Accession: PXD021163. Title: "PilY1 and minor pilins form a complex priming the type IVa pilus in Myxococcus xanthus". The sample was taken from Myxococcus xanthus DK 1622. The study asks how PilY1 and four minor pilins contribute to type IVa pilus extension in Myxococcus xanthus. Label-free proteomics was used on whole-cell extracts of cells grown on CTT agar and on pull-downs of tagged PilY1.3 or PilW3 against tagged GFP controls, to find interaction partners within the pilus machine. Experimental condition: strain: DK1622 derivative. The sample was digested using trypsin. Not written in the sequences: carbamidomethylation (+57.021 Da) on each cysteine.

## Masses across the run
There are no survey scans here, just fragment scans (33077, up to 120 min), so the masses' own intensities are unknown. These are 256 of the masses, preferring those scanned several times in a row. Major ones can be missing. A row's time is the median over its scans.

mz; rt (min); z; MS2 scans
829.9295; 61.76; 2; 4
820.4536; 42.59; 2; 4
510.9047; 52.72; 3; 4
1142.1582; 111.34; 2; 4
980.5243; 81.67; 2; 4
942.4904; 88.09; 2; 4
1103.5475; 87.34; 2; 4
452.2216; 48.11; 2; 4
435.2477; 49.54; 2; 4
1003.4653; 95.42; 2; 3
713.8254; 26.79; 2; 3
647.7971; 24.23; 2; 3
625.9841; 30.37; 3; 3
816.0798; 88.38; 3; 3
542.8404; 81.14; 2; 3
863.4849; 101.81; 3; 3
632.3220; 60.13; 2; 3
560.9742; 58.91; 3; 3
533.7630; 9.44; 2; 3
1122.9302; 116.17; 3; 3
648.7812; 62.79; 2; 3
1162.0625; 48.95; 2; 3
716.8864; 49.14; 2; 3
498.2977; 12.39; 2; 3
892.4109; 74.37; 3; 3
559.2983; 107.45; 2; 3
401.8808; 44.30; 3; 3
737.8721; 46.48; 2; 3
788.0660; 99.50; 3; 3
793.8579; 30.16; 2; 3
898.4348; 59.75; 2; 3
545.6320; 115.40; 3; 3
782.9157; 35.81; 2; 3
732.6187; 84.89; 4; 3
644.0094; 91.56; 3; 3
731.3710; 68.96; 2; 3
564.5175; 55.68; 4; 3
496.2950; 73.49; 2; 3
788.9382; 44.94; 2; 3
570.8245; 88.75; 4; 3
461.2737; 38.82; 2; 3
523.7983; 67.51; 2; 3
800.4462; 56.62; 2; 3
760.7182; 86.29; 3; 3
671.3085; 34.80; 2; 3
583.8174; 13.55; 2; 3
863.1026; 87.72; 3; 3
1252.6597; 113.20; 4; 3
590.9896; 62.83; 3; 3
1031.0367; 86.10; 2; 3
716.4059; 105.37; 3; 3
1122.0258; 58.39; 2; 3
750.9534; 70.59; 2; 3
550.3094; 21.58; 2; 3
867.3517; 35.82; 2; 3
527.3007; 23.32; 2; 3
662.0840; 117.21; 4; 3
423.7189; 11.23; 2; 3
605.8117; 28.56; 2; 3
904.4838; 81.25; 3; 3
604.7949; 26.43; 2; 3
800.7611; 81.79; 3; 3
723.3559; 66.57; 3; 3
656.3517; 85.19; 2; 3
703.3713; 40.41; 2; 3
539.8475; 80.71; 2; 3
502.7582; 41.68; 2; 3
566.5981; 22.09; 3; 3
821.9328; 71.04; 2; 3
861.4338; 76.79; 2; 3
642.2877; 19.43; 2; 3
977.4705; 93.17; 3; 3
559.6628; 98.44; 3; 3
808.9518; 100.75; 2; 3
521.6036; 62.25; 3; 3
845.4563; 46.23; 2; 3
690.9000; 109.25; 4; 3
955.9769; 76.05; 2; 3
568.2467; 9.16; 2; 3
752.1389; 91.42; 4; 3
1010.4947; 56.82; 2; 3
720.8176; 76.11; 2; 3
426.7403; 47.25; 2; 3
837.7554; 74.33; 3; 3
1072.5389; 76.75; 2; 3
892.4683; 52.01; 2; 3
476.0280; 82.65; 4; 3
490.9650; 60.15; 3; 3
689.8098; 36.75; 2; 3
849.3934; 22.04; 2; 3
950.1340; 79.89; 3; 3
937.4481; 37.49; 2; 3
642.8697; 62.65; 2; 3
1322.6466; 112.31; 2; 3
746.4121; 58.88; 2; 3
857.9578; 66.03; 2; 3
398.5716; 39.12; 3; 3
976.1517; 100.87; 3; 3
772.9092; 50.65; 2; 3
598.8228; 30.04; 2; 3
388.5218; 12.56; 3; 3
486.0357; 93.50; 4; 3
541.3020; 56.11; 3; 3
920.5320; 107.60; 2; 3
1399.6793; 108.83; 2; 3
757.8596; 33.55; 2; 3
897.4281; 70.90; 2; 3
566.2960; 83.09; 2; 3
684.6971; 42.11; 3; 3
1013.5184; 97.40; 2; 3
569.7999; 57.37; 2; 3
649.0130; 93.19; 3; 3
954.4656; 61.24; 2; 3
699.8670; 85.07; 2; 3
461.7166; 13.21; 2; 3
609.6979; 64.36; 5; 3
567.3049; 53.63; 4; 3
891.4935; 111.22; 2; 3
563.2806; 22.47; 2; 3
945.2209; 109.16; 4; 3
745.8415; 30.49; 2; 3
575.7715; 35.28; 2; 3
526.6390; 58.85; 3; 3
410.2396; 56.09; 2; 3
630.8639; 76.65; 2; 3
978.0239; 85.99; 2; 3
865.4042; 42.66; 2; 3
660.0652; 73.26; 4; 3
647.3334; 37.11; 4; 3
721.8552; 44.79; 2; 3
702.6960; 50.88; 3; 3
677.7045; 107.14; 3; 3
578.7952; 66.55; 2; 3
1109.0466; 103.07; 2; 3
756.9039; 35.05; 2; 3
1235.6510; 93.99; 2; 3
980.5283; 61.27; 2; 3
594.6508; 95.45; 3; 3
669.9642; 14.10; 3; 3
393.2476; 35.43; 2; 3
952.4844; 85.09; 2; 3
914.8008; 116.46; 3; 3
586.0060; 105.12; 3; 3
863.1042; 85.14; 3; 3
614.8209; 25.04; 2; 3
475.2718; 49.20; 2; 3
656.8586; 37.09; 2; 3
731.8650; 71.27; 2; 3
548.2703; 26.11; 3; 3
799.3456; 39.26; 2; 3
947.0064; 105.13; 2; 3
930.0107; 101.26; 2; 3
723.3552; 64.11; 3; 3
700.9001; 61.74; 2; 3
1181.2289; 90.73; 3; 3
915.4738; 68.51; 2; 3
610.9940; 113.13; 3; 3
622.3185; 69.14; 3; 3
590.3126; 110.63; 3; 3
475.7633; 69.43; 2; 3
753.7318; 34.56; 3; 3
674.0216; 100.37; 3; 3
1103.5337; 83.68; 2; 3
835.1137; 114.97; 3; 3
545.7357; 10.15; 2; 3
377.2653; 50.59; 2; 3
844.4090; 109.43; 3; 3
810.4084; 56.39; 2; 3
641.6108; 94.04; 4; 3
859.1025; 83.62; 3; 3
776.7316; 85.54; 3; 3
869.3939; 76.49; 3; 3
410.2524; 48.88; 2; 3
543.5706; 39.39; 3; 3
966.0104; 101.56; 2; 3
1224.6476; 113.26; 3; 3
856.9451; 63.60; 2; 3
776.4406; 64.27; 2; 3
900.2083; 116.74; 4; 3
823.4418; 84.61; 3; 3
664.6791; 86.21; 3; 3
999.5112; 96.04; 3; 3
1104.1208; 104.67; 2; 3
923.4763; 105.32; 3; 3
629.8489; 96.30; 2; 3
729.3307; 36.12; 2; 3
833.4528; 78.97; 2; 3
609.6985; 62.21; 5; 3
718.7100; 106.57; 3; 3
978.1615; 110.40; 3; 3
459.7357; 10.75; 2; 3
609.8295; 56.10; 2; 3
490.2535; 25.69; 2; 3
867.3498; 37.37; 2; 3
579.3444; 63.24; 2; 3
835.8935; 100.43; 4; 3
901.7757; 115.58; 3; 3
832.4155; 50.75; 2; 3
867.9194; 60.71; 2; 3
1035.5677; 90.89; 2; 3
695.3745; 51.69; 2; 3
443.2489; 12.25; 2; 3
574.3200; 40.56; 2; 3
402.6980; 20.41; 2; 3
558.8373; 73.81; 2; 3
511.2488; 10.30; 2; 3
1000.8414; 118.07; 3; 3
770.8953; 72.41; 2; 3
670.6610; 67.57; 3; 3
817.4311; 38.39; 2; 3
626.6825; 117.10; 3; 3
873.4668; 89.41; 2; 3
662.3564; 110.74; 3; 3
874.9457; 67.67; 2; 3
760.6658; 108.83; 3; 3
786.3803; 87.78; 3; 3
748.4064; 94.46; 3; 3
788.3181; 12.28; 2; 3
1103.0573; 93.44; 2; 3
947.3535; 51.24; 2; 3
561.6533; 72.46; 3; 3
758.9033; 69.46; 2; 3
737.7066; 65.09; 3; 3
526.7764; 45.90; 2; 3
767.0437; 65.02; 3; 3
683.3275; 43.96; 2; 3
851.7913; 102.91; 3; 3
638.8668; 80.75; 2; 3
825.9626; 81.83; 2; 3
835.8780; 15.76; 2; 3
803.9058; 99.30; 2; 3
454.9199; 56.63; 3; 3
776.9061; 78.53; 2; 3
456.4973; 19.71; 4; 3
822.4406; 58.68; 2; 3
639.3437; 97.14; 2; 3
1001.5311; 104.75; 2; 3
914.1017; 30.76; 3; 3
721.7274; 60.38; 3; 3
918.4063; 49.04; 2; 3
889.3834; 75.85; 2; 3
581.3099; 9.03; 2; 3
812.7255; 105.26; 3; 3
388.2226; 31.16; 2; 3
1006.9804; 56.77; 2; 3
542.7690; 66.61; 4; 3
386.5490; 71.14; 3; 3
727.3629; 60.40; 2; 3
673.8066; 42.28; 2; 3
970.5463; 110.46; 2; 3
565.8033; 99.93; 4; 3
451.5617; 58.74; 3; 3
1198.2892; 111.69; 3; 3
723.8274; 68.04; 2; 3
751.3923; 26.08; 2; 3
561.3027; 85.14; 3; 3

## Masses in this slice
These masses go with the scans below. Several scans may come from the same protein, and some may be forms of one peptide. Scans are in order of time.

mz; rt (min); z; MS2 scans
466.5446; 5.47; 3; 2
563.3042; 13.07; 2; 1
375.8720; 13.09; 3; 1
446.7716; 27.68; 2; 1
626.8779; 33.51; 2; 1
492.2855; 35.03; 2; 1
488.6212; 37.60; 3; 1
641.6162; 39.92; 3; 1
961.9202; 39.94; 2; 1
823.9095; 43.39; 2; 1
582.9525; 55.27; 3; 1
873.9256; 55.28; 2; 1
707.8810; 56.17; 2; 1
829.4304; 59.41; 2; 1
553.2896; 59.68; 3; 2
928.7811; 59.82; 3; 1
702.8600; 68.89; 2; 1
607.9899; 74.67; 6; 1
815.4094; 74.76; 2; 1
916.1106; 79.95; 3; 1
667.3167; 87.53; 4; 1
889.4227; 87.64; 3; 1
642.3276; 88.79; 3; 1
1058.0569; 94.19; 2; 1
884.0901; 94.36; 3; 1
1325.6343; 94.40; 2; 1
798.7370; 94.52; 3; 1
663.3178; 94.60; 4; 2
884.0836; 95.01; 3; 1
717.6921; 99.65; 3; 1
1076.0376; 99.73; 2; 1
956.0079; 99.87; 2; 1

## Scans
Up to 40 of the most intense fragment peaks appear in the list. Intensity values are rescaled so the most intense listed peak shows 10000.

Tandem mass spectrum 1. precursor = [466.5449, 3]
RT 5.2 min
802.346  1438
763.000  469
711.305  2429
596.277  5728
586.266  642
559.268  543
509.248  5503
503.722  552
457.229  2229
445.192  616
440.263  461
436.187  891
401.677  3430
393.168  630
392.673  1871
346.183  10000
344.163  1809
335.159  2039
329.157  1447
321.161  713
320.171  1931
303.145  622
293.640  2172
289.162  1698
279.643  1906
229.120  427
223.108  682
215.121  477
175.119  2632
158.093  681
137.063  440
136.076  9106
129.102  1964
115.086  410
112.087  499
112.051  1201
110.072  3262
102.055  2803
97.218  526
Best hit: YRHETDSYGGGR
Confidence: very high, 99%
Ion assignments: 175.119 y1; 289.162 y3; 346.183 y4; 509.248 y5; 596.277 y6; 711.305 y7; 320.171 b2; 457.229 b3; 229.120 b3++; 586.266 b4; 293.640 b4++; 344.163 b5++; 802.346 b6; 401.677 b6++; 445.192 b7++; 158.093 y1-NH3; 329.157 y4-NH3; 303.145 b2-NH3; 335.159 b5-H2O++; 392.673 b6-H2O++; 393.168 b6-NH3++; 436.187 b7-H2O++; 102.055 E immonium; 110.072 H immonium; 112.087 R-NH3 immonium; 136.076 Y immonium

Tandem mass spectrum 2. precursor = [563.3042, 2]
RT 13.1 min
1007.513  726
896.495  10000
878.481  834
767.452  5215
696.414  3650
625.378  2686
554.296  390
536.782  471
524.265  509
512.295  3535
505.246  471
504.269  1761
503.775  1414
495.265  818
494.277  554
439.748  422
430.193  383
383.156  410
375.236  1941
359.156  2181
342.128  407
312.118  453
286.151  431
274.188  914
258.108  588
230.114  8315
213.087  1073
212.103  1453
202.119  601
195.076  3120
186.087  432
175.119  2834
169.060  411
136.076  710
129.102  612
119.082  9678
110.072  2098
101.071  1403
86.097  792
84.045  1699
Best hit: TQEAALHTVR
Confidence: very high, 99%
Ion assignments: 175.119 y1; 274.188 y2; 375.236 y3; 512.295 y4; 625.378 y5; 696.414 y6; 767.452 y7; 896.495 y8; 230.114 b2; 359.156 b3; 430.193 b4; 495.265 y4-NH3; 878.481 y8-H2O; 439.748 y8-H2O++; 503.775 y9-H2O++; 504.269 y9-NH3++; 212.103 b2-H2O; 213.087 b2-NH3; 342.128 b3-NH3; 202.119 a2; 554.296 precursor-H2O++; 258.108 int QE; 84.045 E-H2O immonium; 86.097 L/I immonium; 101.071 Q immonium; 110.072 H immonium

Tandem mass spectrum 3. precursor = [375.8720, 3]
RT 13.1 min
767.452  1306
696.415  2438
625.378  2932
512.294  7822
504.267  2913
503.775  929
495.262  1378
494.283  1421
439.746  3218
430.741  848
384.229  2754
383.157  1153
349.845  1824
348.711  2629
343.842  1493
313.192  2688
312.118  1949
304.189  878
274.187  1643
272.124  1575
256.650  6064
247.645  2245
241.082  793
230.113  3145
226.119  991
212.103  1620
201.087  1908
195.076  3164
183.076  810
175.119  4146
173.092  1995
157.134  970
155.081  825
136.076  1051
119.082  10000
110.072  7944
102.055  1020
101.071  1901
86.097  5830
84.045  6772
The same neutral mass as scan 2, at another charge and at about the same time. Shared peaks include scan 2's b2, y1, y2, y4, y5, y6 and y7.
Best hit: TQEAALHTVR
Confidence: very high, 99%
Ion assignments: 175.119 y1; 274.187 y2; 512.294 y4; 256.650 y4++; 625.378 y5; 313.192 y5++; 696.415 y6; 348.711 y6++; 767.452 y7; 384.229 y7++; 230.113 b2; 494.283 y4-H2O; 495.262 y4-NH3; 247.645 y4-H2O++; 304.189 y5-H2O++; 439.746 y8-H2O++; 503.775 y9-H2O++; 504.267 y9-NH3++; 212.103 b2-H2O; 173.092 int EA-CO; 183.076 int EA-H2O; 201.087 int EA; 272.124 int EAA; 84.045 E-H2O immonium; 86.097 L/I immonium; 101.071 Q immonium; 102.055 E immonium; 110.072 H immonium

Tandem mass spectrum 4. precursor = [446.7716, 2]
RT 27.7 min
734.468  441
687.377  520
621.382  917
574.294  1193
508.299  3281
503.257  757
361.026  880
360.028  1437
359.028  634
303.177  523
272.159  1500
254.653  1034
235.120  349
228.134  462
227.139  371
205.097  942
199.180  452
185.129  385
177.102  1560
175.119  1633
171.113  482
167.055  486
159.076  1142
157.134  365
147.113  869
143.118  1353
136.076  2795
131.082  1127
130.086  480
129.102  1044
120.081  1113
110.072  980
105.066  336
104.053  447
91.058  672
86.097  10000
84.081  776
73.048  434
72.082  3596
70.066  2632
Best hit: SAILPHVR
Confidence: very high, 98%
Ion assignments: 175.119 y1; 508.299 y4; 254.653 y4++; 621.382 y5; 734.468 y6; 159.076 b2; 272.159 b3; 131.082 a2; 157.134 int AI-CO; 185.129 int AI; 235.120 int PH; 70.066 P immonium; 72.082 V immonium; 86.097 L/I immonium; 110.072 H immonium

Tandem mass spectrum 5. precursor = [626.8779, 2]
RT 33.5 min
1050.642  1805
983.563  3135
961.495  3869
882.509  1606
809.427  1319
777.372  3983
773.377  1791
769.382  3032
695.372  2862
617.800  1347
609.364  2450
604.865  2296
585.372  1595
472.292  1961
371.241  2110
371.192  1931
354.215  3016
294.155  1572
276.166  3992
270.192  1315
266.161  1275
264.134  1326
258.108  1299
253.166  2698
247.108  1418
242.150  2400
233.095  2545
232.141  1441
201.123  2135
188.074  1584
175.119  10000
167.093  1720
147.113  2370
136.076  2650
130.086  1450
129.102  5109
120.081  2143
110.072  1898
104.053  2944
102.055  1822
Best hit: LRGNNILTPVR
Confidence: very high, 99%
Ion assignments: 175.119 y1; 371.241 y3; 472.292 y4; 585.372 y5; 983.563 y9; 270.192 b2; 882.509 b8; 354.215 y3-NH3; 253.166 b2-NH3

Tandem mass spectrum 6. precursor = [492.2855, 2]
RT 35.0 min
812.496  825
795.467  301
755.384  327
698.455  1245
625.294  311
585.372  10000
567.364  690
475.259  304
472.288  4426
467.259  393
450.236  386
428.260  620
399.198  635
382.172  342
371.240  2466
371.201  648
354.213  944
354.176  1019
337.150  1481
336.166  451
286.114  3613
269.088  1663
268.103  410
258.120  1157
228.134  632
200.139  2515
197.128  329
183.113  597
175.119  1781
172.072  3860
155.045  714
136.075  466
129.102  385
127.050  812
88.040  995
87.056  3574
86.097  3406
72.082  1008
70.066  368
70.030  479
Compared with scan 5, this peptide measures about 269.18 Da lighter. The peaks in common include that scan's y1, y3, y4 and y5.
Best hit: GNNILTPVR
Confidence: very high, 99%
Ion assignments: 175.119 y1; 371.240 y3; 472.288 y4; 585.372 y5; 698.455 y6; 812.496 y7; 172.072 b2; 286.114 b3; 399.198 b4; 354.213 y3-NH3; 228.134 y4-NH3++; 567.364 y5-H2O; 795.467 y7-NH3; 155.045 b2-NH3; 268.103 b3-H2O; 269.088 b3-NH3; 382.172 b4-NH3; 258.120 a3; 371.201 a4; 197.128 int PV; 70.066 P immonium; 72.082 V immonium; 86.097 L/I immonium; 87.056 N immonium

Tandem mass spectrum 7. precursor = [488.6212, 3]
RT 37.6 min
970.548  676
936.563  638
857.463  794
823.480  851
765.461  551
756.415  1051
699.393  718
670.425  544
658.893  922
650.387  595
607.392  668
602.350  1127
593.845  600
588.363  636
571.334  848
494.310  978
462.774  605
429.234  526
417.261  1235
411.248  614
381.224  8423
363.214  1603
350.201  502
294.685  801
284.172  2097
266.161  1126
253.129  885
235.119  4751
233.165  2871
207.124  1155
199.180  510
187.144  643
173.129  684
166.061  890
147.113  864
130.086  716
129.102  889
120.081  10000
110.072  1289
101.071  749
Best hit: FLRPGQGTLIPHK
Confidence: very high, 99%
Ion assignments: 147.113 y1; 284.172 y2; 381.224 y3; 494.310 y4; 607.392 y5; 765.461 y7; 602.350 y11++; 658.893 y12++; 417.261 b3; 571.334 b5; 699.393 b6; 350.201 b6++; 756.415 b7; 857.463 b8; 429.234 b8++; 970.548 b9; 129.102 y1-H2O; 130.086 y1-NH3; 266.161 y2-H2O; 363.214 y3-H2O; 233.165 a2; 207.124 int PH-CO; 235.119 int PH; 101.071 Q immonium; 110.072 H immonium; 120.081 F immonium

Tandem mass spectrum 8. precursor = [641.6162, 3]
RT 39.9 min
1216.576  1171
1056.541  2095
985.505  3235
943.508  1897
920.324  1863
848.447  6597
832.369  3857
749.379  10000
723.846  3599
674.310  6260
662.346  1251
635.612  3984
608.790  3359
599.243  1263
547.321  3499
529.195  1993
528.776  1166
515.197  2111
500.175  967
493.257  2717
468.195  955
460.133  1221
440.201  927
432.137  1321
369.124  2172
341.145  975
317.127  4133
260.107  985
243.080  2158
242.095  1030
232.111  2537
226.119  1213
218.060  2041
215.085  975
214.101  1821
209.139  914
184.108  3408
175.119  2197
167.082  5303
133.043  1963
Best hit: QMGCVMCAHVSDSTIAR
Confidence: very high, 99%
Ion assignments: 175.119 y1; 547.321 y5; 662.346 y6; 749.379 y7; 848.447 y8; 985.505 y9; 493.257 y9++; 1056.541 y10; 528.776 y10++; 1216.576 y11; 608.790 y11++; 674.310 y12++; 723.846 y13++; 832.369 y15++; 260.107 b2; 317.127 b3; 242.095 b2-H2O; 243.080 b2-NH3; 460.133 b4-NH3; 920.324 b8-H2O; 529.195 b9-H2O++; 232.111 a2; 635.612 precursor-H2O+++; 218.060 int GC; 500.175 int MCAH; 133.043 C(cam) immonium

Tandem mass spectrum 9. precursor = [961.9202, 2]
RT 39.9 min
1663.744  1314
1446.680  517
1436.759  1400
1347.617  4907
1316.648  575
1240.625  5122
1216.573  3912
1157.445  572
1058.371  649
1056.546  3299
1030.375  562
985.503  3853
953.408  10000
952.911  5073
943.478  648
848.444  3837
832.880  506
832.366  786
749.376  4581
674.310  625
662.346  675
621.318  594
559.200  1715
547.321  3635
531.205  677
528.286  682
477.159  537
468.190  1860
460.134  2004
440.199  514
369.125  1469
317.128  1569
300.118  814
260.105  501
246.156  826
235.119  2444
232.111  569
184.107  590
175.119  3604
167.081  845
Same neutral mass as scan 8, in a different charge state and at about the same time. Shared peaks include that scan's y6, y7, y8, y9, y10, y11, y12++ and y15++.
Best hit: QMGCVMCAHVSDSTIAR
Confidence: very high, 99%
Ion assignments: 175.119 y1; 246.156 y2; 547.321 y5; 662.346 y6; 749.376 y7; 848.444 y8; 985.503 y9; 1056.546 y10; 1216.573 y11; 1347.617 y12; 674.310 y12++; 1446.680 y13; 1663.744 y15; 832.366 y15++; 260.105 b2; 317.128 b3; 477.159 b4; 460.134 b4-NH3; 559.200 b5-NH3; 1058.371 b9-NH3; 1157.445 b10-NH3; 232.111 a2; 952.911 precursor-H2O++; 953.408 precursor-NH3++

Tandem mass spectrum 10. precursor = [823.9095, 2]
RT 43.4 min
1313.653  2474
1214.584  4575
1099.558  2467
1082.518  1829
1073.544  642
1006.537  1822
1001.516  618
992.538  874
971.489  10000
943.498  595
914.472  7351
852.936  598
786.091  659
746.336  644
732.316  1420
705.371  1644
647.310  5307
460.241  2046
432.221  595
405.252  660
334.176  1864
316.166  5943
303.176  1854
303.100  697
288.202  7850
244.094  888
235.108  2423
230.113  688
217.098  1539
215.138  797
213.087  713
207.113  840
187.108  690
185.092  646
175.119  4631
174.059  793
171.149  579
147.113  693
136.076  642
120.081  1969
Best hit: FSVVDQGPGISQEQR
Confidence: very high, 99%
Ion assignments: 175.119 y1; 303.176 y2; 432.221 y3; 647.310 y5; 914.472 y8; 971.489 y9; 1099.558 y10; 1214.584 y11; 1313.653 y12; 235.108 b2; 334.176 b3; 1082.518 y10-NH3; 217.098 b2-H2O; 316.166 b3-H2O; 207.113 a2; 187.108 int SV; 244.094 int DQ; 120.081 F immonium

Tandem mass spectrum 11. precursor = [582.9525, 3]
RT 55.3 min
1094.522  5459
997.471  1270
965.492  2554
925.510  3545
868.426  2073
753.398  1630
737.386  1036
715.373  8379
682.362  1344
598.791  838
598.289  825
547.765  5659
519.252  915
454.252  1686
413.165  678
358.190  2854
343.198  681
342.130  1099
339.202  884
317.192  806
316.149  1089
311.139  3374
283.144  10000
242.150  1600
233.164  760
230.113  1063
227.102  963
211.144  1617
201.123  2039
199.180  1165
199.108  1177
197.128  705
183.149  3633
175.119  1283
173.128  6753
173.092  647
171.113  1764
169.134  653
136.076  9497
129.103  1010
Best hit: YFLGATPEDAVEHAAR
Confidence: very high, 99%
Ion assignments: 175.119 y1; 317.192 y3; 454.252 y4; 682.362 y6; 753.398 y7; 868.426 y8; 997.471 y9; 1094.522 y10; 547.765 y10++; 598.289 y11++; 311.139 b2; 283.144 a2; 171.113 int LG; 173.092 int AT; 199.108 int TP; 227.102 int PE; 230.113 int GAT; 242.150 int LGA; 342.130 int PED; 343.198 int LGAT; 413.165 int PEDA; 136.076 Y immonium; 598.791 y11++ iso1

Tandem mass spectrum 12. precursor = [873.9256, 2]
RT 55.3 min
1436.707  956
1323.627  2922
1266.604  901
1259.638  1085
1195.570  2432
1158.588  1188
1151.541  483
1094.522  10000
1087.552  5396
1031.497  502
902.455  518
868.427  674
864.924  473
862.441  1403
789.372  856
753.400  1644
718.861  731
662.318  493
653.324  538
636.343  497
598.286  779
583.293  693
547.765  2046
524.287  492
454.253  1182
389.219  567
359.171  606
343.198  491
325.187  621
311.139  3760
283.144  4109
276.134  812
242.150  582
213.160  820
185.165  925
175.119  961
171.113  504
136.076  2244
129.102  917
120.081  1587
Same neutral mass as scan 11, at another charge and at about the same time. Recurring here: that scan's b2, y1, y4, y7, y8, y10, y10++ and y11++.
Best hit: YFLGATPEDAVEHAAR
Confidence: very high, 99%
Ion assignments: 175.119 y1; 454.253 y4; 583.293 y5; 753.400 y7; 868.427 y8; 1094.522 y10; 547.765 y10++; 1195.570 y11; 598.286 y11++; 1266.604 y12; 1323.627 y13; 662.318 y13++; 1436.707 y14; 718.861 y14++; 311.139 b2; 653.324 b6; 283.144 a2; 864.924 precursor-H2O++; 171.113 int LG; 242.150 int LGA; 343.198 int LGAT; 389.219 int FLGA; 120.081 F immonium; 136.076 Y immonium

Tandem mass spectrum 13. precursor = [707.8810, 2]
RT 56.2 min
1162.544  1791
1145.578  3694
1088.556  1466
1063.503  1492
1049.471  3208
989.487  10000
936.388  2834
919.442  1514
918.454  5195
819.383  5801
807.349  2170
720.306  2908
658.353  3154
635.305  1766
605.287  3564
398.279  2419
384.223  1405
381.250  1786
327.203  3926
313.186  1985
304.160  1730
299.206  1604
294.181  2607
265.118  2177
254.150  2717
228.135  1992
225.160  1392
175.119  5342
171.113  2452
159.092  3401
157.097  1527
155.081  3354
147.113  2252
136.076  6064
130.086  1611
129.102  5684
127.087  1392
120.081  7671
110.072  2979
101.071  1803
Best hit: LGVGVAVVDATEER
Confidence: very high, 99%
Ion assignments: 175.119 y1; 304.160 y2; 605.287 y5; 819.383 y7; 918.454 y8; 989.487 y9; 1088.556 y10; 1145.578 y11; 171.113 b2; 327.203 b4; 299.206 a4; 228.135 int GVA; 313.186 int GVGV

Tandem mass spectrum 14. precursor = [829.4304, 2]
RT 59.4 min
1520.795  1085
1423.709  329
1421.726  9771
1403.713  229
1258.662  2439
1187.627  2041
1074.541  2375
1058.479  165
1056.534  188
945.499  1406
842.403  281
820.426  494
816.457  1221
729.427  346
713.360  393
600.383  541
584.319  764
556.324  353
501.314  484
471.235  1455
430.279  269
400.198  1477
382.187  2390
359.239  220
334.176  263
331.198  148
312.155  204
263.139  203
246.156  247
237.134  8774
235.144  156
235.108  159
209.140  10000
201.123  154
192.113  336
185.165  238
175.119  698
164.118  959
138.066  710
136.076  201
Best hit: HVYALEESEVAALAR
Confidence: very high, 99%
Ion assignments: 175.119 y1; 246.156 y2; 359.239 y3; 430.279 y4; 501.314 y5; 600.383 y6; 729.427 y7; 816.457 y8; 945.499 y9; 1074.541 y10; 1187.627 y11; 1258.662 y12; 1421.726 y13; 1520.795 y14; 237.134 b2; 400.198 b3; 471.235 b4; 584.319 b5; 713.360 b6; 842.403 b7; 1058.479 b9; 1056.534 y10-H2O; 1403.713 y13-H2O; 382.187 b3-H2O; 209.140 a2; 556.324 a5; 820.426 precursor-H2O++; 235.108 int YA; 235.144 int VY-CO; 263.139 int VY; 334.176 int VYA; 136.076 Y immonium

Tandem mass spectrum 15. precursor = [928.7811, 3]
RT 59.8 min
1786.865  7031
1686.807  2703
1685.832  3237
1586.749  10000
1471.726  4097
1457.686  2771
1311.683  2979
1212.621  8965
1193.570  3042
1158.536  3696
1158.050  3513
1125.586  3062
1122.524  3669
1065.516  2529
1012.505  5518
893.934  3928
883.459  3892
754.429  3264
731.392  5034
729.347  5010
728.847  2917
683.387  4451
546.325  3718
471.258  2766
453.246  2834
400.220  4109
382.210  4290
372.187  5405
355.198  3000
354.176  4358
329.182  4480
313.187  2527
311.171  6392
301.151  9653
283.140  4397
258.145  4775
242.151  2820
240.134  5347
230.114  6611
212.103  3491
Best hit: VASAAAADNNITVDCVSLEEAHSQLAK
Confidence: high, 90%
Ion assignments: 546.325 y5; 683.387 y6; 754.429 y7; 883.459 y8; 1012.505 y9; 1125.586 y10; 1212.621 y11; 1311.683 y12; 1471.726 y13; 1586.749 y14; 1685.832 y15; 1786.865 y16; 893.934 y16++; 258.145 b3; 329.182 b4; 400.220 b5; 471.258 b6; 240.134 b3-H2O; 311.171 b4-H2O; 382.210 b5-H2O; 453.246 b6-H2O; 212.103 int ASA-H2O; 230.114 int ASA; 242.151 int QL; 301.151 int ASAA; 313.187 int QLA

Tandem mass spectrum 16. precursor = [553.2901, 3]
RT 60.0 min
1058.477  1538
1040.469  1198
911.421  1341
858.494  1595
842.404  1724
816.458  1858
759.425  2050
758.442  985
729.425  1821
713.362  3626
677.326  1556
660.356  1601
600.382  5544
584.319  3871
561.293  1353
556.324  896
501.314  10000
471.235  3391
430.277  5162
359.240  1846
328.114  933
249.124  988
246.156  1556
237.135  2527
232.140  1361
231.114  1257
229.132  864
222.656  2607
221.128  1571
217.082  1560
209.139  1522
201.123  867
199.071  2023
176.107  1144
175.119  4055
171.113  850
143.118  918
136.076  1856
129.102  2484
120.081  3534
Same neutral mass as scan 14, in a different charge state. Shared peaks include that scan's y1, y2, y3, y4, y5, y6, y7 and y8.
Best hit: HVYALEESEVAALAR
Confidence: very high, 99%
Ion assignments: 175.119 y1; 246.156 y2; 359.240 y3; 430.277 y4; 501.314 y5; 600.382 y6; 729.425 y7; 816.458 y8; 237.135 b2; 471.235 b4; 584.319 b5; 713.362 b6; 842.404 b7; 1058.477 b9; 229.132 y2-NH3; 911.421 b8-H2O; 1040.469 b9-H2O; 209.139 a2; 556.324 a5; 143.118 int VA-CO; 171.113 int VA; 199.071 int ES-H2O; 217.082 int ES; 136.076 Y immonium

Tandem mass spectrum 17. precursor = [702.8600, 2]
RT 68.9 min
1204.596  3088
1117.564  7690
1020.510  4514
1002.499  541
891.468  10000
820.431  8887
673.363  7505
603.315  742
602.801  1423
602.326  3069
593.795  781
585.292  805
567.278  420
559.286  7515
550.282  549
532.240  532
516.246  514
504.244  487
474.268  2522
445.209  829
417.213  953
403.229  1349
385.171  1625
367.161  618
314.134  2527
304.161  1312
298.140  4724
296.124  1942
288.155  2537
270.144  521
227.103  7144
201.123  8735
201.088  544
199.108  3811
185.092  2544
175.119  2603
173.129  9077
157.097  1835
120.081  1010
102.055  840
Best hit: SLSPEAFAQAVER
Confidence: very high, 99%
Ion assignments: 175.119 y1; 304.161 y2; 403.229 y3; 474.268 y4; 602.326 y5; 673.363 y6; 820.431 y7; 891.468 y8; 1020.510 y9; 1117.564 y10; 559.286 y10++; 1204.596 y11; 602.801 y11++; 201.123 b2; 288.155 b3; 585.292 b6; 550.282 y10-H2O++; 593.795 y11-H2O++; 270.144 b3-H2O; 567.278 b6-H2O; 173.129 a2; 157.097 int SP-CO; 185.092 int SP; 199.108 int PE-CO; 201.088 int EA; 227.103 int PE; 296.124 int SPE-H2O; 298.140 int PEA; 314.134 int SPE; 385.171 int SPEA; 445.209 int PEAF; 516.246 int PEAFA; 102.055 E immonium; 120.081 F immonium

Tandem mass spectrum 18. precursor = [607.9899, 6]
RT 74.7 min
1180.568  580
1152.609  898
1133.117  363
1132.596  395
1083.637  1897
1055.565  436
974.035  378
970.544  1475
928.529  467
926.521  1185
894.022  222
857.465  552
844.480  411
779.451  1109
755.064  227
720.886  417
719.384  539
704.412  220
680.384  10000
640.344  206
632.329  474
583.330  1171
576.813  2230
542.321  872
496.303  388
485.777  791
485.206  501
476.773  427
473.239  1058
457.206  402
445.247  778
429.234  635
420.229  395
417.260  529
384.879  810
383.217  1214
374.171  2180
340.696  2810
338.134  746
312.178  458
Against scan 7, the neutral mass is about 2179.05 Da heavier. Shared peaks include scan 7's b3, b8, b8++ and b9.
Best hit: FLRPGQGTLIPHKIEVCCVGVEPEFVPSIAHR
Confidence: very high, 99%
Ion assignments: 312.178 y2; 383.217 y3; 496.303 y4; 583.330 y5; 680.384 y6; 340.696 y6++; 779.451 y7; 926.521 y8; 1055.565 y9; 1152.609 y10; 576.813 y10++; 384.879 y10+++; 719.384 y13++; 417.260 b3; 857.465 b8; 429.234 b8++; 970.544 b9; 485.777 b9++; 1083.637 b10; 542.321 b10++; 844.480 b15++; 894.022 b16++; 974.035 b17++; 755.064 b20+++; 632.329 y11-H2O++; 420.229 b8-H2O++; 476.773 b9-H2O++; 374.171 int PEF; 473.239 int PEFV; 704.412 int PHKIEV

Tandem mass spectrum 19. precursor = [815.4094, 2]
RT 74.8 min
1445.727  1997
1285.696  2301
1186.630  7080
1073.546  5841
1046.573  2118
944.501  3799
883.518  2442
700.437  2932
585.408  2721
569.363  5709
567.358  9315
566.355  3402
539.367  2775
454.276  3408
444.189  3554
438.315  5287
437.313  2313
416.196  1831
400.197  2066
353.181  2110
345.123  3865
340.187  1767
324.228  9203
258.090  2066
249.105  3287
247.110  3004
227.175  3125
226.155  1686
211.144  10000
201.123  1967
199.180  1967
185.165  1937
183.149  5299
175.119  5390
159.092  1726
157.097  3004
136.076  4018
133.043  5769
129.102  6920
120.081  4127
Best hit: SPCVLEEDDLAILR
Confidence: very high, 99%
Ion assignments: 175.119 y1; 585.408 y5; 700.437 y6; 944.501 y8; 1073.546 y9; 1186.630 y10; 1285.696 y11; 1445.727 y12; 345.123 b3; 444.189 b4; 157.097 a2; 416.196 a4; 133.043 C(cam) immonium

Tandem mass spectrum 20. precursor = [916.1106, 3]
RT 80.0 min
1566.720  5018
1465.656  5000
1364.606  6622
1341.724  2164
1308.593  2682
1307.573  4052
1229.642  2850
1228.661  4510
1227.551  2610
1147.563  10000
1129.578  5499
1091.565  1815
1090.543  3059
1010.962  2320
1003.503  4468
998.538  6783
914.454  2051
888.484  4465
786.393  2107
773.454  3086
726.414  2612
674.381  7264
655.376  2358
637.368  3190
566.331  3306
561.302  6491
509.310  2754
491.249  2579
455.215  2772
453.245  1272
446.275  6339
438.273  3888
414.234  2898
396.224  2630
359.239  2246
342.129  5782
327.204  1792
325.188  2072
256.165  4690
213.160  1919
Best hit: ALAASIGAAPDEITTGCGSDDVIDSALR
Confidence: very high, 99%
Ion assignments: 359.239 y3; 446.275 y4; 561.302 y5; 674.381 y6; 773.454 y7; 888.484 y8; 1003.503 y9; 1090.543 y10; 1147.563 y11; 1307.573 y12; 1364.606 y13; 1465.656 y14; 1566.720 y15; 1010.962 y19++; 256.165 b3; 327.204 b4; 414.234 b5; 655.376 b8; 726.414 b9; 396.224 b5-H2O; 509.310 b6-H2O; 566.331 b7-H2O; 637.368 b8-H2O; 213.160 int VI; 342.129 int PDE; 455.215 int PDEI

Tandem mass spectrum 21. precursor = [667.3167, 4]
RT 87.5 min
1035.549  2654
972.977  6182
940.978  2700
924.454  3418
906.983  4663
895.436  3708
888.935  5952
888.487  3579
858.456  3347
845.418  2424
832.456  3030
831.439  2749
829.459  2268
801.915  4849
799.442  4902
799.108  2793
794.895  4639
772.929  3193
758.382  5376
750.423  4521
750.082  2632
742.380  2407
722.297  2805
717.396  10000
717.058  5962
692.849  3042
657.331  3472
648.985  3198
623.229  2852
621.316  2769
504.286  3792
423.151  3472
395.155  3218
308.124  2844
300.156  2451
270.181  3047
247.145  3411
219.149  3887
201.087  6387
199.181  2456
Best hit: AEDSGYVPASTGFASFALHHWM(+15.99)LR
Confidence: very high, 98%
Ion assignments: 621.316 y4; 758.382 y5; 895.436 y6; 657.331 y10++; 692.849 y11++; 794.895 y13++; 845.418 y14++; 888.935 y15++; 924.454 y16++; 972.977 y17++; 648.985 y17+++; 201.087 b2; 623.229 b6; 722.297 b7; 831.439 y6-CH4SO; 940.978 y17-CH4SO++; 308.124 int SGY; 423.151 int DSGY

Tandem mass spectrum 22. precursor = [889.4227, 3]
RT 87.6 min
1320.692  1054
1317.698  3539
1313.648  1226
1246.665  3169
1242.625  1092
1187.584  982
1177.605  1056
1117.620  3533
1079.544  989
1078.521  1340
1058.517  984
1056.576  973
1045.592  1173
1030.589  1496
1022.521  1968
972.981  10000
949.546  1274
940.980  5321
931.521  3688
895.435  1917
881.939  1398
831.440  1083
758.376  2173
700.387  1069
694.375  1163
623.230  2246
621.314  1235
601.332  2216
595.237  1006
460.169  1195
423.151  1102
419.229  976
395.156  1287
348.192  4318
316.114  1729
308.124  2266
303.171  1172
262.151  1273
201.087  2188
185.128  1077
Same neutral mass as scan 21, at another charge and at about the same time. Shared peaks include that scan's b2, b6, y4, y5, y6 and y17++.
Best hit: AEDSGYVPASTGFASFALHHWM(+15.99)LR
Confidence: high, 90%
Ion assignments: 621.314 y4; 758.376 y5; 895.435 y6; 1313.648 y10; 972.981 y17++; 1022.521 y18++; 201.087 b2; 316.114 b3; 460.169 b5; 623.230 b6; 694.375 y5-CH4SO; 831.440 y6-CH4SO; 1320.692 y11-CH4SO; 940.980 y17-CH4SO++; 595.237 a6; 308.124 int SGY; 419.229 int SFAL; 423.151 int DSGY

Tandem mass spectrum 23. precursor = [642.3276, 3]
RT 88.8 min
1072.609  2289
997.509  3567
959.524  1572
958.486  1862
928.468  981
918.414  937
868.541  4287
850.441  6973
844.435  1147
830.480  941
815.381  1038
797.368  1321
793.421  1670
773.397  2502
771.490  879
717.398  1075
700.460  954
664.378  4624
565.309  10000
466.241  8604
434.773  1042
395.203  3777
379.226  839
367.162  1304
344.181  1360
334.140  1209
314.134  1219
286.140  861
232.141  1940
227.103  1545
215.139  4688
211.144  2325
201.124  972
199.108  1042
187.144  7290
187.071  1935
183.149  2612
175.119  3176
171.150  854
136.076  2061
Best hit: TLEPESASLFGEVVAYGR
Confidence: very high, 99%
Ion assignments: 175.119 y1; 232.141 y2; 395.203 y3; 466.241 y4; 565.309 y5; 664.378 y6; 793.421 y7; 850.441 y8; 997.509 y9; 215.139 b2; 344.181 b3; 815.381 b8; 928.468 b9; 797.368 b8-H2O; 187.144 a2; 187.071 int GE; 199.108 int EP-CO; 201.124 int SL; 227.103 int EP; 286.140 int GEV; 314.134 int PES; 334.140 int FGE; 136.076 Y immonium
Probable second peptide in the scan: RLMASVDANTPALLWLR, charge 3, m/z 643.03; its peaks: 771.490 y6; 773.397 b7; 844.435 b8; 868.541 y7

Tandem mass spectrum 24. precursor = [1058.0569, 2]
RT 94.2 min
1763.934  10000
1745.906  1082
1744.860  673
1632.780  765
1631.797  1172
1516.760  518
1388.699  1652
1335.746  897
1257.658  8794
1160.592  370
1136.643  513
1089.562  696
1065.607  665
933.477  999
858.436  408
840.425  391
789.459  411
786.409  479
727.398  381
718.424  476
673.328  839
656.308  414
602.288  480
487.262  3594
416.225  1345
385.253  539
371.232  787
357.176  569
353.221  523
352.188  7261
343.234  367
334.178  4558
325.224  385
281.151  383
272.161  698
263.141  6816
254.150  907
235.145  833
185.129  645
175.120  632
Best hit: LASVLDQMPAGVFIADAPSGR
Confidence: high, 90%
Ion assignments: 175.120 y1; 416.225 y4; 487.262 y5; 602.288 y6; 673.328 y7; 786.409 y8; 933.477 y9; 1089.562 y11; 1160.592 y12; 1257.658 y13; 1388.699 y14; 1516.760 y15; 1631.797 y16; 1744.860 y17; 185.129 b2; 272.161 b3; 371.232 b4; 727.398 b7; 858.436 b8; 656.308 y7-NH3; 254.150 b3-H2O; 353.221 b4-H2O; 840.425 b8-H2O; 343.234 a4; 357.176 int LDQ

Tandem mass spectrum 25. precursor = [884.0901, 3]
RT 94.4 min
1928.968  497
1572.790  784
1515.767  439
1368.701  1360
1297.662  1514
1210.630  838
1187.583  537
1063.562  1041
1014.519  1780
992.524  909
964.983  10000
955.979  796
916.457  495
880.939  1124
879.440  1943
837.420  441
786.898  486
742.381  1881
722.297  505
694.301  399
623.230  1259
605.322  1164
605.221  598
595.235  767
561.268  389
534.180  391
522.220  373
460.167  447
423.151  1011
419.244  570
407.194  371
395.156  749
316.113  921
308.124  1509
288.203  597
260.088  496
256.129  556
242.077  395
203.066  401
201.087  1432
Against scan 21, the neutral mass is about 15.99 Da lighter. Shared peaks include scan 21's b2, b6 and b7. Shifted by that mass, divided by the ion's charge: that scan's y4 to 605.322, y5 to 742.381, y6 to 879.440, y13++ to 786.898, y14++ to 837.420.
Best hit: AEDSGYVPASTGFASFALHHWMLR
Confidence: very high, 99%
Ion assignments: 288.203 y2; 419.244 y3; 605.322 y4; 742.381 y5; 879.440 y6; 992.524 y7; 1063.562 y8; 1210.630 y9; 1297.662 y10; 1368.701 y11; 1515.767 y12; 1572.790 y13; 786.898 y13++; 837.420 y14++; 880.939 y15++; 916.457 y16++; 1928.968 y17; 964.983 y17++; 1014.519 y18++; 201.087 b2; 316.113 b3; 460.167 b5; 623.230 b6; 722.297 b7; 955.979 y17-H2O++; 605.221 b6-H2O; 595.235 a6; 694.301 a7; 203.066 int DS; 242.077 int DSG-H2O; 256.129 int PAS; 260.088 int DSG; 308.124 int SGY; 407.194 int SGYV; 423.151 int DSGY; 561.268 int PASTGF

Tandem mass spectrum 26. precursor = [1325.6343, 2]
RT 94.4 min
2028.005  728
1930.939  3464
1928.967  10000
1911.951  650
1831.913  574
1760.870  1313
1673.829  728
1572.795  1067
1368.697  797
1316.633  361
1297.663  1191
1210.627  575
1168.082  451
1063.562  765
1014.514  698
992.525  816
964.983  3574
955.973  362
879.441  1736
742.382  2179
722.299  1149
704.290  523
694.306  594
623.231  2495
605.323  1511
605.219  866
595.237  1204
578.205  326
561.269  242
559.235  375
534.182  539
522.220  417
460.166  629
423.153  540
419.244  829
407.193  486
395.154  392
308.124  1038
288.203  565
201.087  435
Same neutral mass as scan 25, in a different charge state and at about the same time. Shared peaks include that scan's y8, y9, y10, y11, y13, y17, y17++ and y18++.
Best hit: AEDSGYVPASTGFASFALHHWMLR
Confidence: very high, 99%
Ion assignments: 288.203 y2; 419.244 y3; 605.323 y4; 742.382 y5; 879.441 y6; 992.525 y7; 1063.562 y8; 1210.627 y9; 1297.663 y10; 1368.697 y11; 1572.795 y13; 1673.829 y14; 1760.870 y15; 1831.913 y16; 1928.967 y17; 964.983 y17++; 1014.514 y18++; 1168.082 y21++; 201.087 b2; 460.166 b5; 623.231 b6; 722.299 b7; 955.973 y17-H2O++; 605.219 b6-H2O; 704.290 b7-H2O; 595.237 a6; 694.306 a7; 1316.633 precursor-H2O++; 308.124 int SGY; 407.193 int SGYV; 423.153 int DSGY; 561.269 int PASTGF

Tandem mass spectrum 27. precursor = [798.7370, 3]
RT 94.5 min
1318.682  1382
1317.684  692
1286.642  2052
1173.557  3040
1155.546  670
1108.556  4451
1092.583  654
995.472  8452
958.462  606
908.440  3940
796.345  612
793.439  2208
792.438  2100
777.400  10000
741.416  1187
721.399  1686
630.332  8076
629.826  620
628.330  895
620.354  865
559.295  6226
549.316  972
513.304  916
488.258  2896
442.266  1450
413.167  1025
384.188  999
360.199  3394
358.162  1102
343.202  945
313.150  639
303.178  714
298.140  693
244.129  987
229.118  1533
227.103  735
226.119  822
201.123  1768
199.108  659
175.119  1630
Best hit: DKVVADLGCGTGILSMFAAQGGAR
Confidence: very high, 99%
Ion assignments: 175.119 y1; 303.178 y3; 360.199 y4; 488.258 y5; 559.295 y6; 630.332 y7; 777.400 y8; 908.440 y9; 995.472 y10; 1108.556 y11; 244.129 b2; 343.202 b3; 442.266 b4; 513.304 b5; 628.330 b6; 741.416 b7; 958.462 b9; 1173.557 b12; 1286.642 b13; 226.119 b2-H2O; 227.103 b2-NH3; 1155.546 b12-H2O; 201.123 int LS; 229.118 int DL

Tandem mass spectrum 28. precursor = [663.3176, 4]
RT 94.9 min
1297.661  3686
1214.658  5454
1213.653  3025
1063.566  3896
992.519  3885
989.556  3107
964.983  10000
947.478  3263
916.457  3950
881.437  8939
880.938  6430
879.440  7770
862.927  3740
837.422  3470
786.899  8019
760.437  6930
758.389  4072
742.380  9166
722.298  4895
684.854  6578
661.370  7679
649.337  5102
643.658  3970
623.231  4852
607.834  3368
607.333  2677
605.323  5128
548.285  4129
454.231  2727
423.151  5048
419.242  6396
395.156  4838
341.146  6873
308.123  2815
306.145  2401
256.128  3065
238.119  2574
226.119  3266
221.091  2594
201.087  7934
Same neutral mass as scan 25, in a different charge state. Recurring here: that scan's y7, y8, y10, y13++, y14++, y15++, y16++ and y17++.
Best hit: AEDSGYVPASTGFASFALHHWMLR
Confidence: very high, 99%
Ion assignments: 419.242 y3; 605.323 y4; 742.380 y5; 879.440 y6; 992.519 y7; 1063.566 y8; 1297.661 y10; 649.337 y10++; 684.854 y11++; 758.389 y12++; 786.899 y13++; 837.422 y14++; 880.938 y15++; 916.457 y16++; 964.983 y17++; 643.658 y17+++; 201.087 b2; 623.231 b6; 722.298 b7; 221.091 int GY; 238.119 int PAS-H2O; 256.128 int PAS; 306.145 int TGF; 308.123 int SGY; 423.151 int DSGY; 881.437 y15++ iso1

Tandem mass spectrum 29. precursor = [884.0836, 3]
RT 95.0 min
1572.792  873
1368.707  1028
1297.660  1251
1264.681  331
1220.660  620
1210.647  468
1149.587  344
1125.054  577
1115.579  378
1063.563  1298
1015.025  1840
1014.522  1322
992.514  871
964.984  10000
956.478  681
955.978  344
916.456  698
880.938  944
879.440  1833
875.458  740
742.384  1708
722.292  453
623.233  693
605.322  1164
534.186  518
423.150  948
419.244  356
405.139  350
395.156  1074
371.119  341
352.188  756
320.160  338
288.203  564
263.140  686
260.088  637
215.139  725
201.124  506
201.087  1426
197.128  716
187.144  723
The same neutral mass as scan 28, in a different charge state and at about the same time. Recurring here: scan 28's y4, y5, y6, y8, y10, y15++, y16++ and y17++.
Best hit: AEDSGYVPASTGFASFALHHWMLR
Confidence: high, 90%
Ion assignments: 288.203 y2; 419.244 y3; 605.322 y4; 742.384 y5; 879.440 y6; 1063.563 y8; 1297.660 y10; 1368.707 y11; 1572.792 y13; 880.938 y15++; 916.456 y16++; 964.984 y17++; 1014.522 y18++; 201.087 b2; 623.233 b6; 722.292 b7; 955.978 y17-H2O++; 956.478 y17-NH3++; 197.128 int VP; 260.088 int DSG; 263.140 int YV; 320.160 int GYV; 423.150 int DSGY; 1015.025 y18++ iso1

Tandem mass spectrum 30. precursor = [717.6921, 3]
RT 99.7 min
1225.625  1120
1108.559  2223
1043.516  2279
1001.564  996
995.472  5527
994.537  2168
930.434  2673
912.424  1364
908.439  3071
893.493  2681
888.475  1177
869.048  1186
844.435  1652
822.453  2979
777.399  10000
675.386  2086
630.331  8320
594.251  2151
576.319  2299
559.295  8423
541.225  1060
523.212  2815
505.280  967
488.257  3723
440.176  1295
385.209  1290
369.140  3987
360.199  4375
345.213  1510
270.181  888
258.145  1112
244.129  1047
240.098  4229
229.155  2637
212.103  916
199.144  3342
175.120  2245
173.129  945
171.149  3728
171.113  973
Against scan 27, the neutral mass is about 243.13 Da lighter. Shared peaks include that scan's y4, y5, y6, y7, y8, y9, y10 and y11. Shifted by that mass: scan 27's b12 to 930.434 (b10 here), b13 to 1043.516 (b11 here).
Best hit: VVADLGCGTGILSMFAAQGGAR
Confidence: very high, 99%
Ion assignments: 175.120 y1; 360.199 y4; 488.257 y5; 559.295 y6; 630.331 y7; 777.399 y8; 908.439 y9; 995.472 y10; 1108.559 y11; 199.144 b2; 270.181 b3; 385.209 b4; 930.434 b10; 1043.516 b11; 912.424 b10-H2O; 1225.625 b13-H2O; 171.149 a2; 171.113 int VA

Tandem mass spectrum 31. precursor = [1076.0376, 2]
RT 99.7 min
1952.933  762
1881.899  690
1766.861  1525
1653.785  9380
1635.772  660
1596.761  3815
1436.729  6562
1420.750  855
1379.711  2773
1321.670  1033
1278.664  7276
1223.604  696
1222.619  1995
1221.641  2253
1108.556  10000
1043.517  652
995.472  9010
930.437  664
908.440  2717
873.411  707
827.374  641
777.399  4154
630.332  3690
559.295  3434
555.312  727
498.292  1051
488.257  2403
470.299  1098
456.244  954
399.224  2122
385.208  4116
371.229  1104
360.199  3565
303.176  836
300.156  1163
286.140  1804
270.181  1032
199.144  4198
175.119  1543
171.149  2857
The same neutral mass as scan 30, at another charge and at about the same time. Shared peaks include scan 30's y4, y5, y6, y7, y8, y9, y10 and y11.
Best hit: VVADLGCGTGILSMFAAQGGAR
Confidence: very high, 99%
Ion assignments: 175.119 y1; 303.176 y3; 360.199 y4; 488.257 y5; 559.295 y6; 630.332 y7; 777.399 y8; 908.440 y9; 995.472 y10; 1108.556 y11; 1221.641 y12; 1278.664 y13; 1379.711 y14; 1436.729 y15; 1596.761 y16; 1653.785 y17; 1766.861 y18; 1881.899 y19; 1952.933 y20; 199.144 b2; 270.181 b3; 385.208 b4; 498.292 b5; 555.312 b6; 873.411 b9; 930.437 b10; 1043.517 b11; 1635.772 y17-H2O; 171.149 a2; 470.299 a5; 286.140 int VAD; 300.156 int ADL; 371.229 int GILS; 399.224 int VADL

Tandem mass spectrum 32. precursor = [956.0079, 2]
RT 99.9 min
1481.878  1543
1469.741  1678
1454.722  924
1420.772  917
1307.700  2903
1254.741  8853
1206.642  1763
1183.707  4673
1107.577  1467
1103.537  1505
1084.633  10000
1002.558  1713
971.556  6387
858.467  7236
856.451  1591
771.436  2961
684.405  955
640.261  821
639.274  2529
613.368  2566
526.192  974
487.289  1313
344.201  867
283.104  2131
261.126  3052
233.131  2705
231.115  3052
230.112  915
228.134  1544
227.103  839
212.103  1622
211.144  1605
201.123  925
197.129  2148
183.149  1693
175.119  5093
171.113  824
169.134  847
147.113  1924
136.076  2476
Best hit: EDGQNIAVLLSSAPILDR
Confidence: high, 90%
Ion assignments: 175.119 y1; 613.368 y5; 684.405 y6; 771.436 y7; 858.467 y8; 971.556 y9; 1084.633 y10; 1183.707 y11; 1254.741 y12; 1481.878 y14; 526.192 b5-H2O; 639.274 b6-H2O; 640.261 b6-NH3; 171.113 int AV; 183.149 int PI-CO; 201.123 int LS; 211.144 int PI; 228.134 int NI

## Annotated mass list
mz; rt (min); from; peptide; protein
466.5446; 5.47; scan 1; YRHETDSYGGGR; STAS domain-containing protein (Q1DEI5)
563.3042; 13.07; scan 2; TQEAALHTVR; Protein arginine N-methyltransferase domain-containing protein (Q1D440)
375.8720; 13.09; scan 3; TQEAALHTVR; Protein arginine N-methyltransferase domain-containing protein (Q1D440)
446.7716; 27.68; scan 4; SAILPHVR; Protein arginine N-methyltransferase domain-containing protein (Q1D440)
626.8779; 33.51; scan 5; LRGNNILTPVR; Protein arginine N-methyltransferase domain-containing protein (Q1D440)
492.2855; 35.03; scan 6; GNNILTPVR; Protein arginine N-methyltransferase domain-containing protein (Q1D440)
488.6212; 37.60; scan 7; FLRPGQGTLIPHK; Protein arginine N-methyltransferase domain-containing protein (Q1D440)
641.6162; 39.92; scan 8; QMGCVMCAHVSDSTIAR; STAS domain-containing protein (Q1DEI5)
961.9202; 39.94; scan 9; QMGCVMCAHVSDSTIAR; STAS domain-containing protein (Q1DEI5)
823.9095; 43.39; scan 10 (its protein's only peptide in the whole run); FSVVDQGPGISQEQR; histidine kinase (Q1CVV2) (rests on one peptide)
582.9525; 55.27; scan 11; YFLGATPEDAVEHAAR; STAS domain-containing protein (Q1DEI5)
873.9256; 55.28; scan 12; YFLGATPEDAVEHAAR; STAS domain-containing protein (Q1DEI5)
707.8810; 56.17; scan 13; LGVGVAVVDATEER; histidine kinase (Q1CWV8)
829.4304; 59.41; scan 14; HVYALEESEVAALAR; Protein arginine N-methyltransferase domain-containing protein (Q1D440)
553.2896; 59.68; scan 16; HVYALEESEVAALAR; Protein arginine N-methyltransferase domain-containing protein (Q1D440)
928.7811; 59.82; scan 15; VASAAAADNNITVDCVSLEEAHSQLAK; STAS domain-containing protein (Q1DEI5)
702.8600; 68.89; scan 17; SLSPEAFAQAVER; Protein arginine N-methyltransferase domain-containing protein (Q1D440)
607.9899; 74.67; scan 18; FLRPGQGTLIPHKIEVCCVGVEPEFVPSIAHR; Protein arginine N-methyltransferase domain-containing protein (Q1D440)
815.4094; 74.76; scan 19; SPCVLEEDDLAILR; Protein arginine N-methyltransferase domain-containing protein (Q1D440)
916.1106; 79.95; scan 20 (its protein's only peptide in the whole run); ALAASIGAAPDEITTGCGSDDVIDSALR; hisC (rests on one peptide)
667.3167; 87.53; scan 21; AEDSGYVPASTGFASFALHHWM(+15.99)LR; Protein arginine N-methyltransferase domain-containing protein (Q1D440)
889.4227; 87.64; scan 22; AEDSGYVPASTGFASFALHHWM(+15.99)LR; Protein arginine N-methyltransferase domain-containing protein (Q1D440)
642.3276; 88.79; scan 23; TLEPESASLFGEVVAYGR; STAS domain-containing protein (Q1DEI5)
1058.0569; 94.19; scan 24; LASVLDQMPAGVFIADAPSGR; histidine kinase (Q1CWV8)
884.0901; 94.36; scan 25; AEDSGYVPASTGFASFALHHWMLR; Protein arginine N-methyltransferase domain-containing protein (Q1D440)
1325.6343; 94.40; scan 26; AEDSGYVPASTGFASFALHHWMLR; Protein arginine N-methyltransferase domain-containing protein (Q1D440)
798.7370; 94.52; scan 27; DKVVADLGCGTGILSMFAAQGGAR; Protein arginine N-methyltransferase domain-containing protein (Q1D440)
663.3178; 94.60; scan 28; AEDSGYVPASTGFASFALHHWMLR; Protein arginine N-methyltransferase domain-containing protein (Q1D440)
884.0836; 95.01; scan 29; AEDSGYVPASTGFASFALHHWMLR; Protein arginine N-methyltransferase domain-containing protein (Q1D440)
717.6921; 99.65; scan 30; VVADLGCGTGILSMFAAQGGAR; Protein arginine N-methyltransferase domain-containing protein (Q1D440)
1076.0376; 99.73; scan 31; VVADLGCGTGILSMFAAQGGAR; Protein arginine N-methyltransferase domain-containing protein (Q1D440)
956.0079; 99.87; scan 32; EDGQNIAVLLSSAPILDR; histidine kinase (Q1CWV8)

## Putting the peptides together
- Scans 1, 8, 9, 11, 12, 15 and 23: 5 peptides of STAS domain-containing protein (MXAN_0670, Q1DEI5). These scans cover residues 41-52, 64-98, 104-130 and 135-150 of its 150 residues.
- Scans 2, 3, 4, 5, 6, 7, 14, 16, 17, 18, 19, 21, 22, 25, 26, 27, 28, 29, 30 and 31: 12 peptides of Protein arginine N-methyltransferase domain-containing protein (MXAN_4412, Q1D440). These scans cover residues 56-69, 76-85, 89-112, 117-140, 150-196 and 252-283 of its 437 residues.
- Scans 13, 24 and 32: 3 peptides of histidine kinase (MXAN_7002, Q1CWV8). These scans cover residues 328-341, 454-474 and 541-558 of its 815 residues.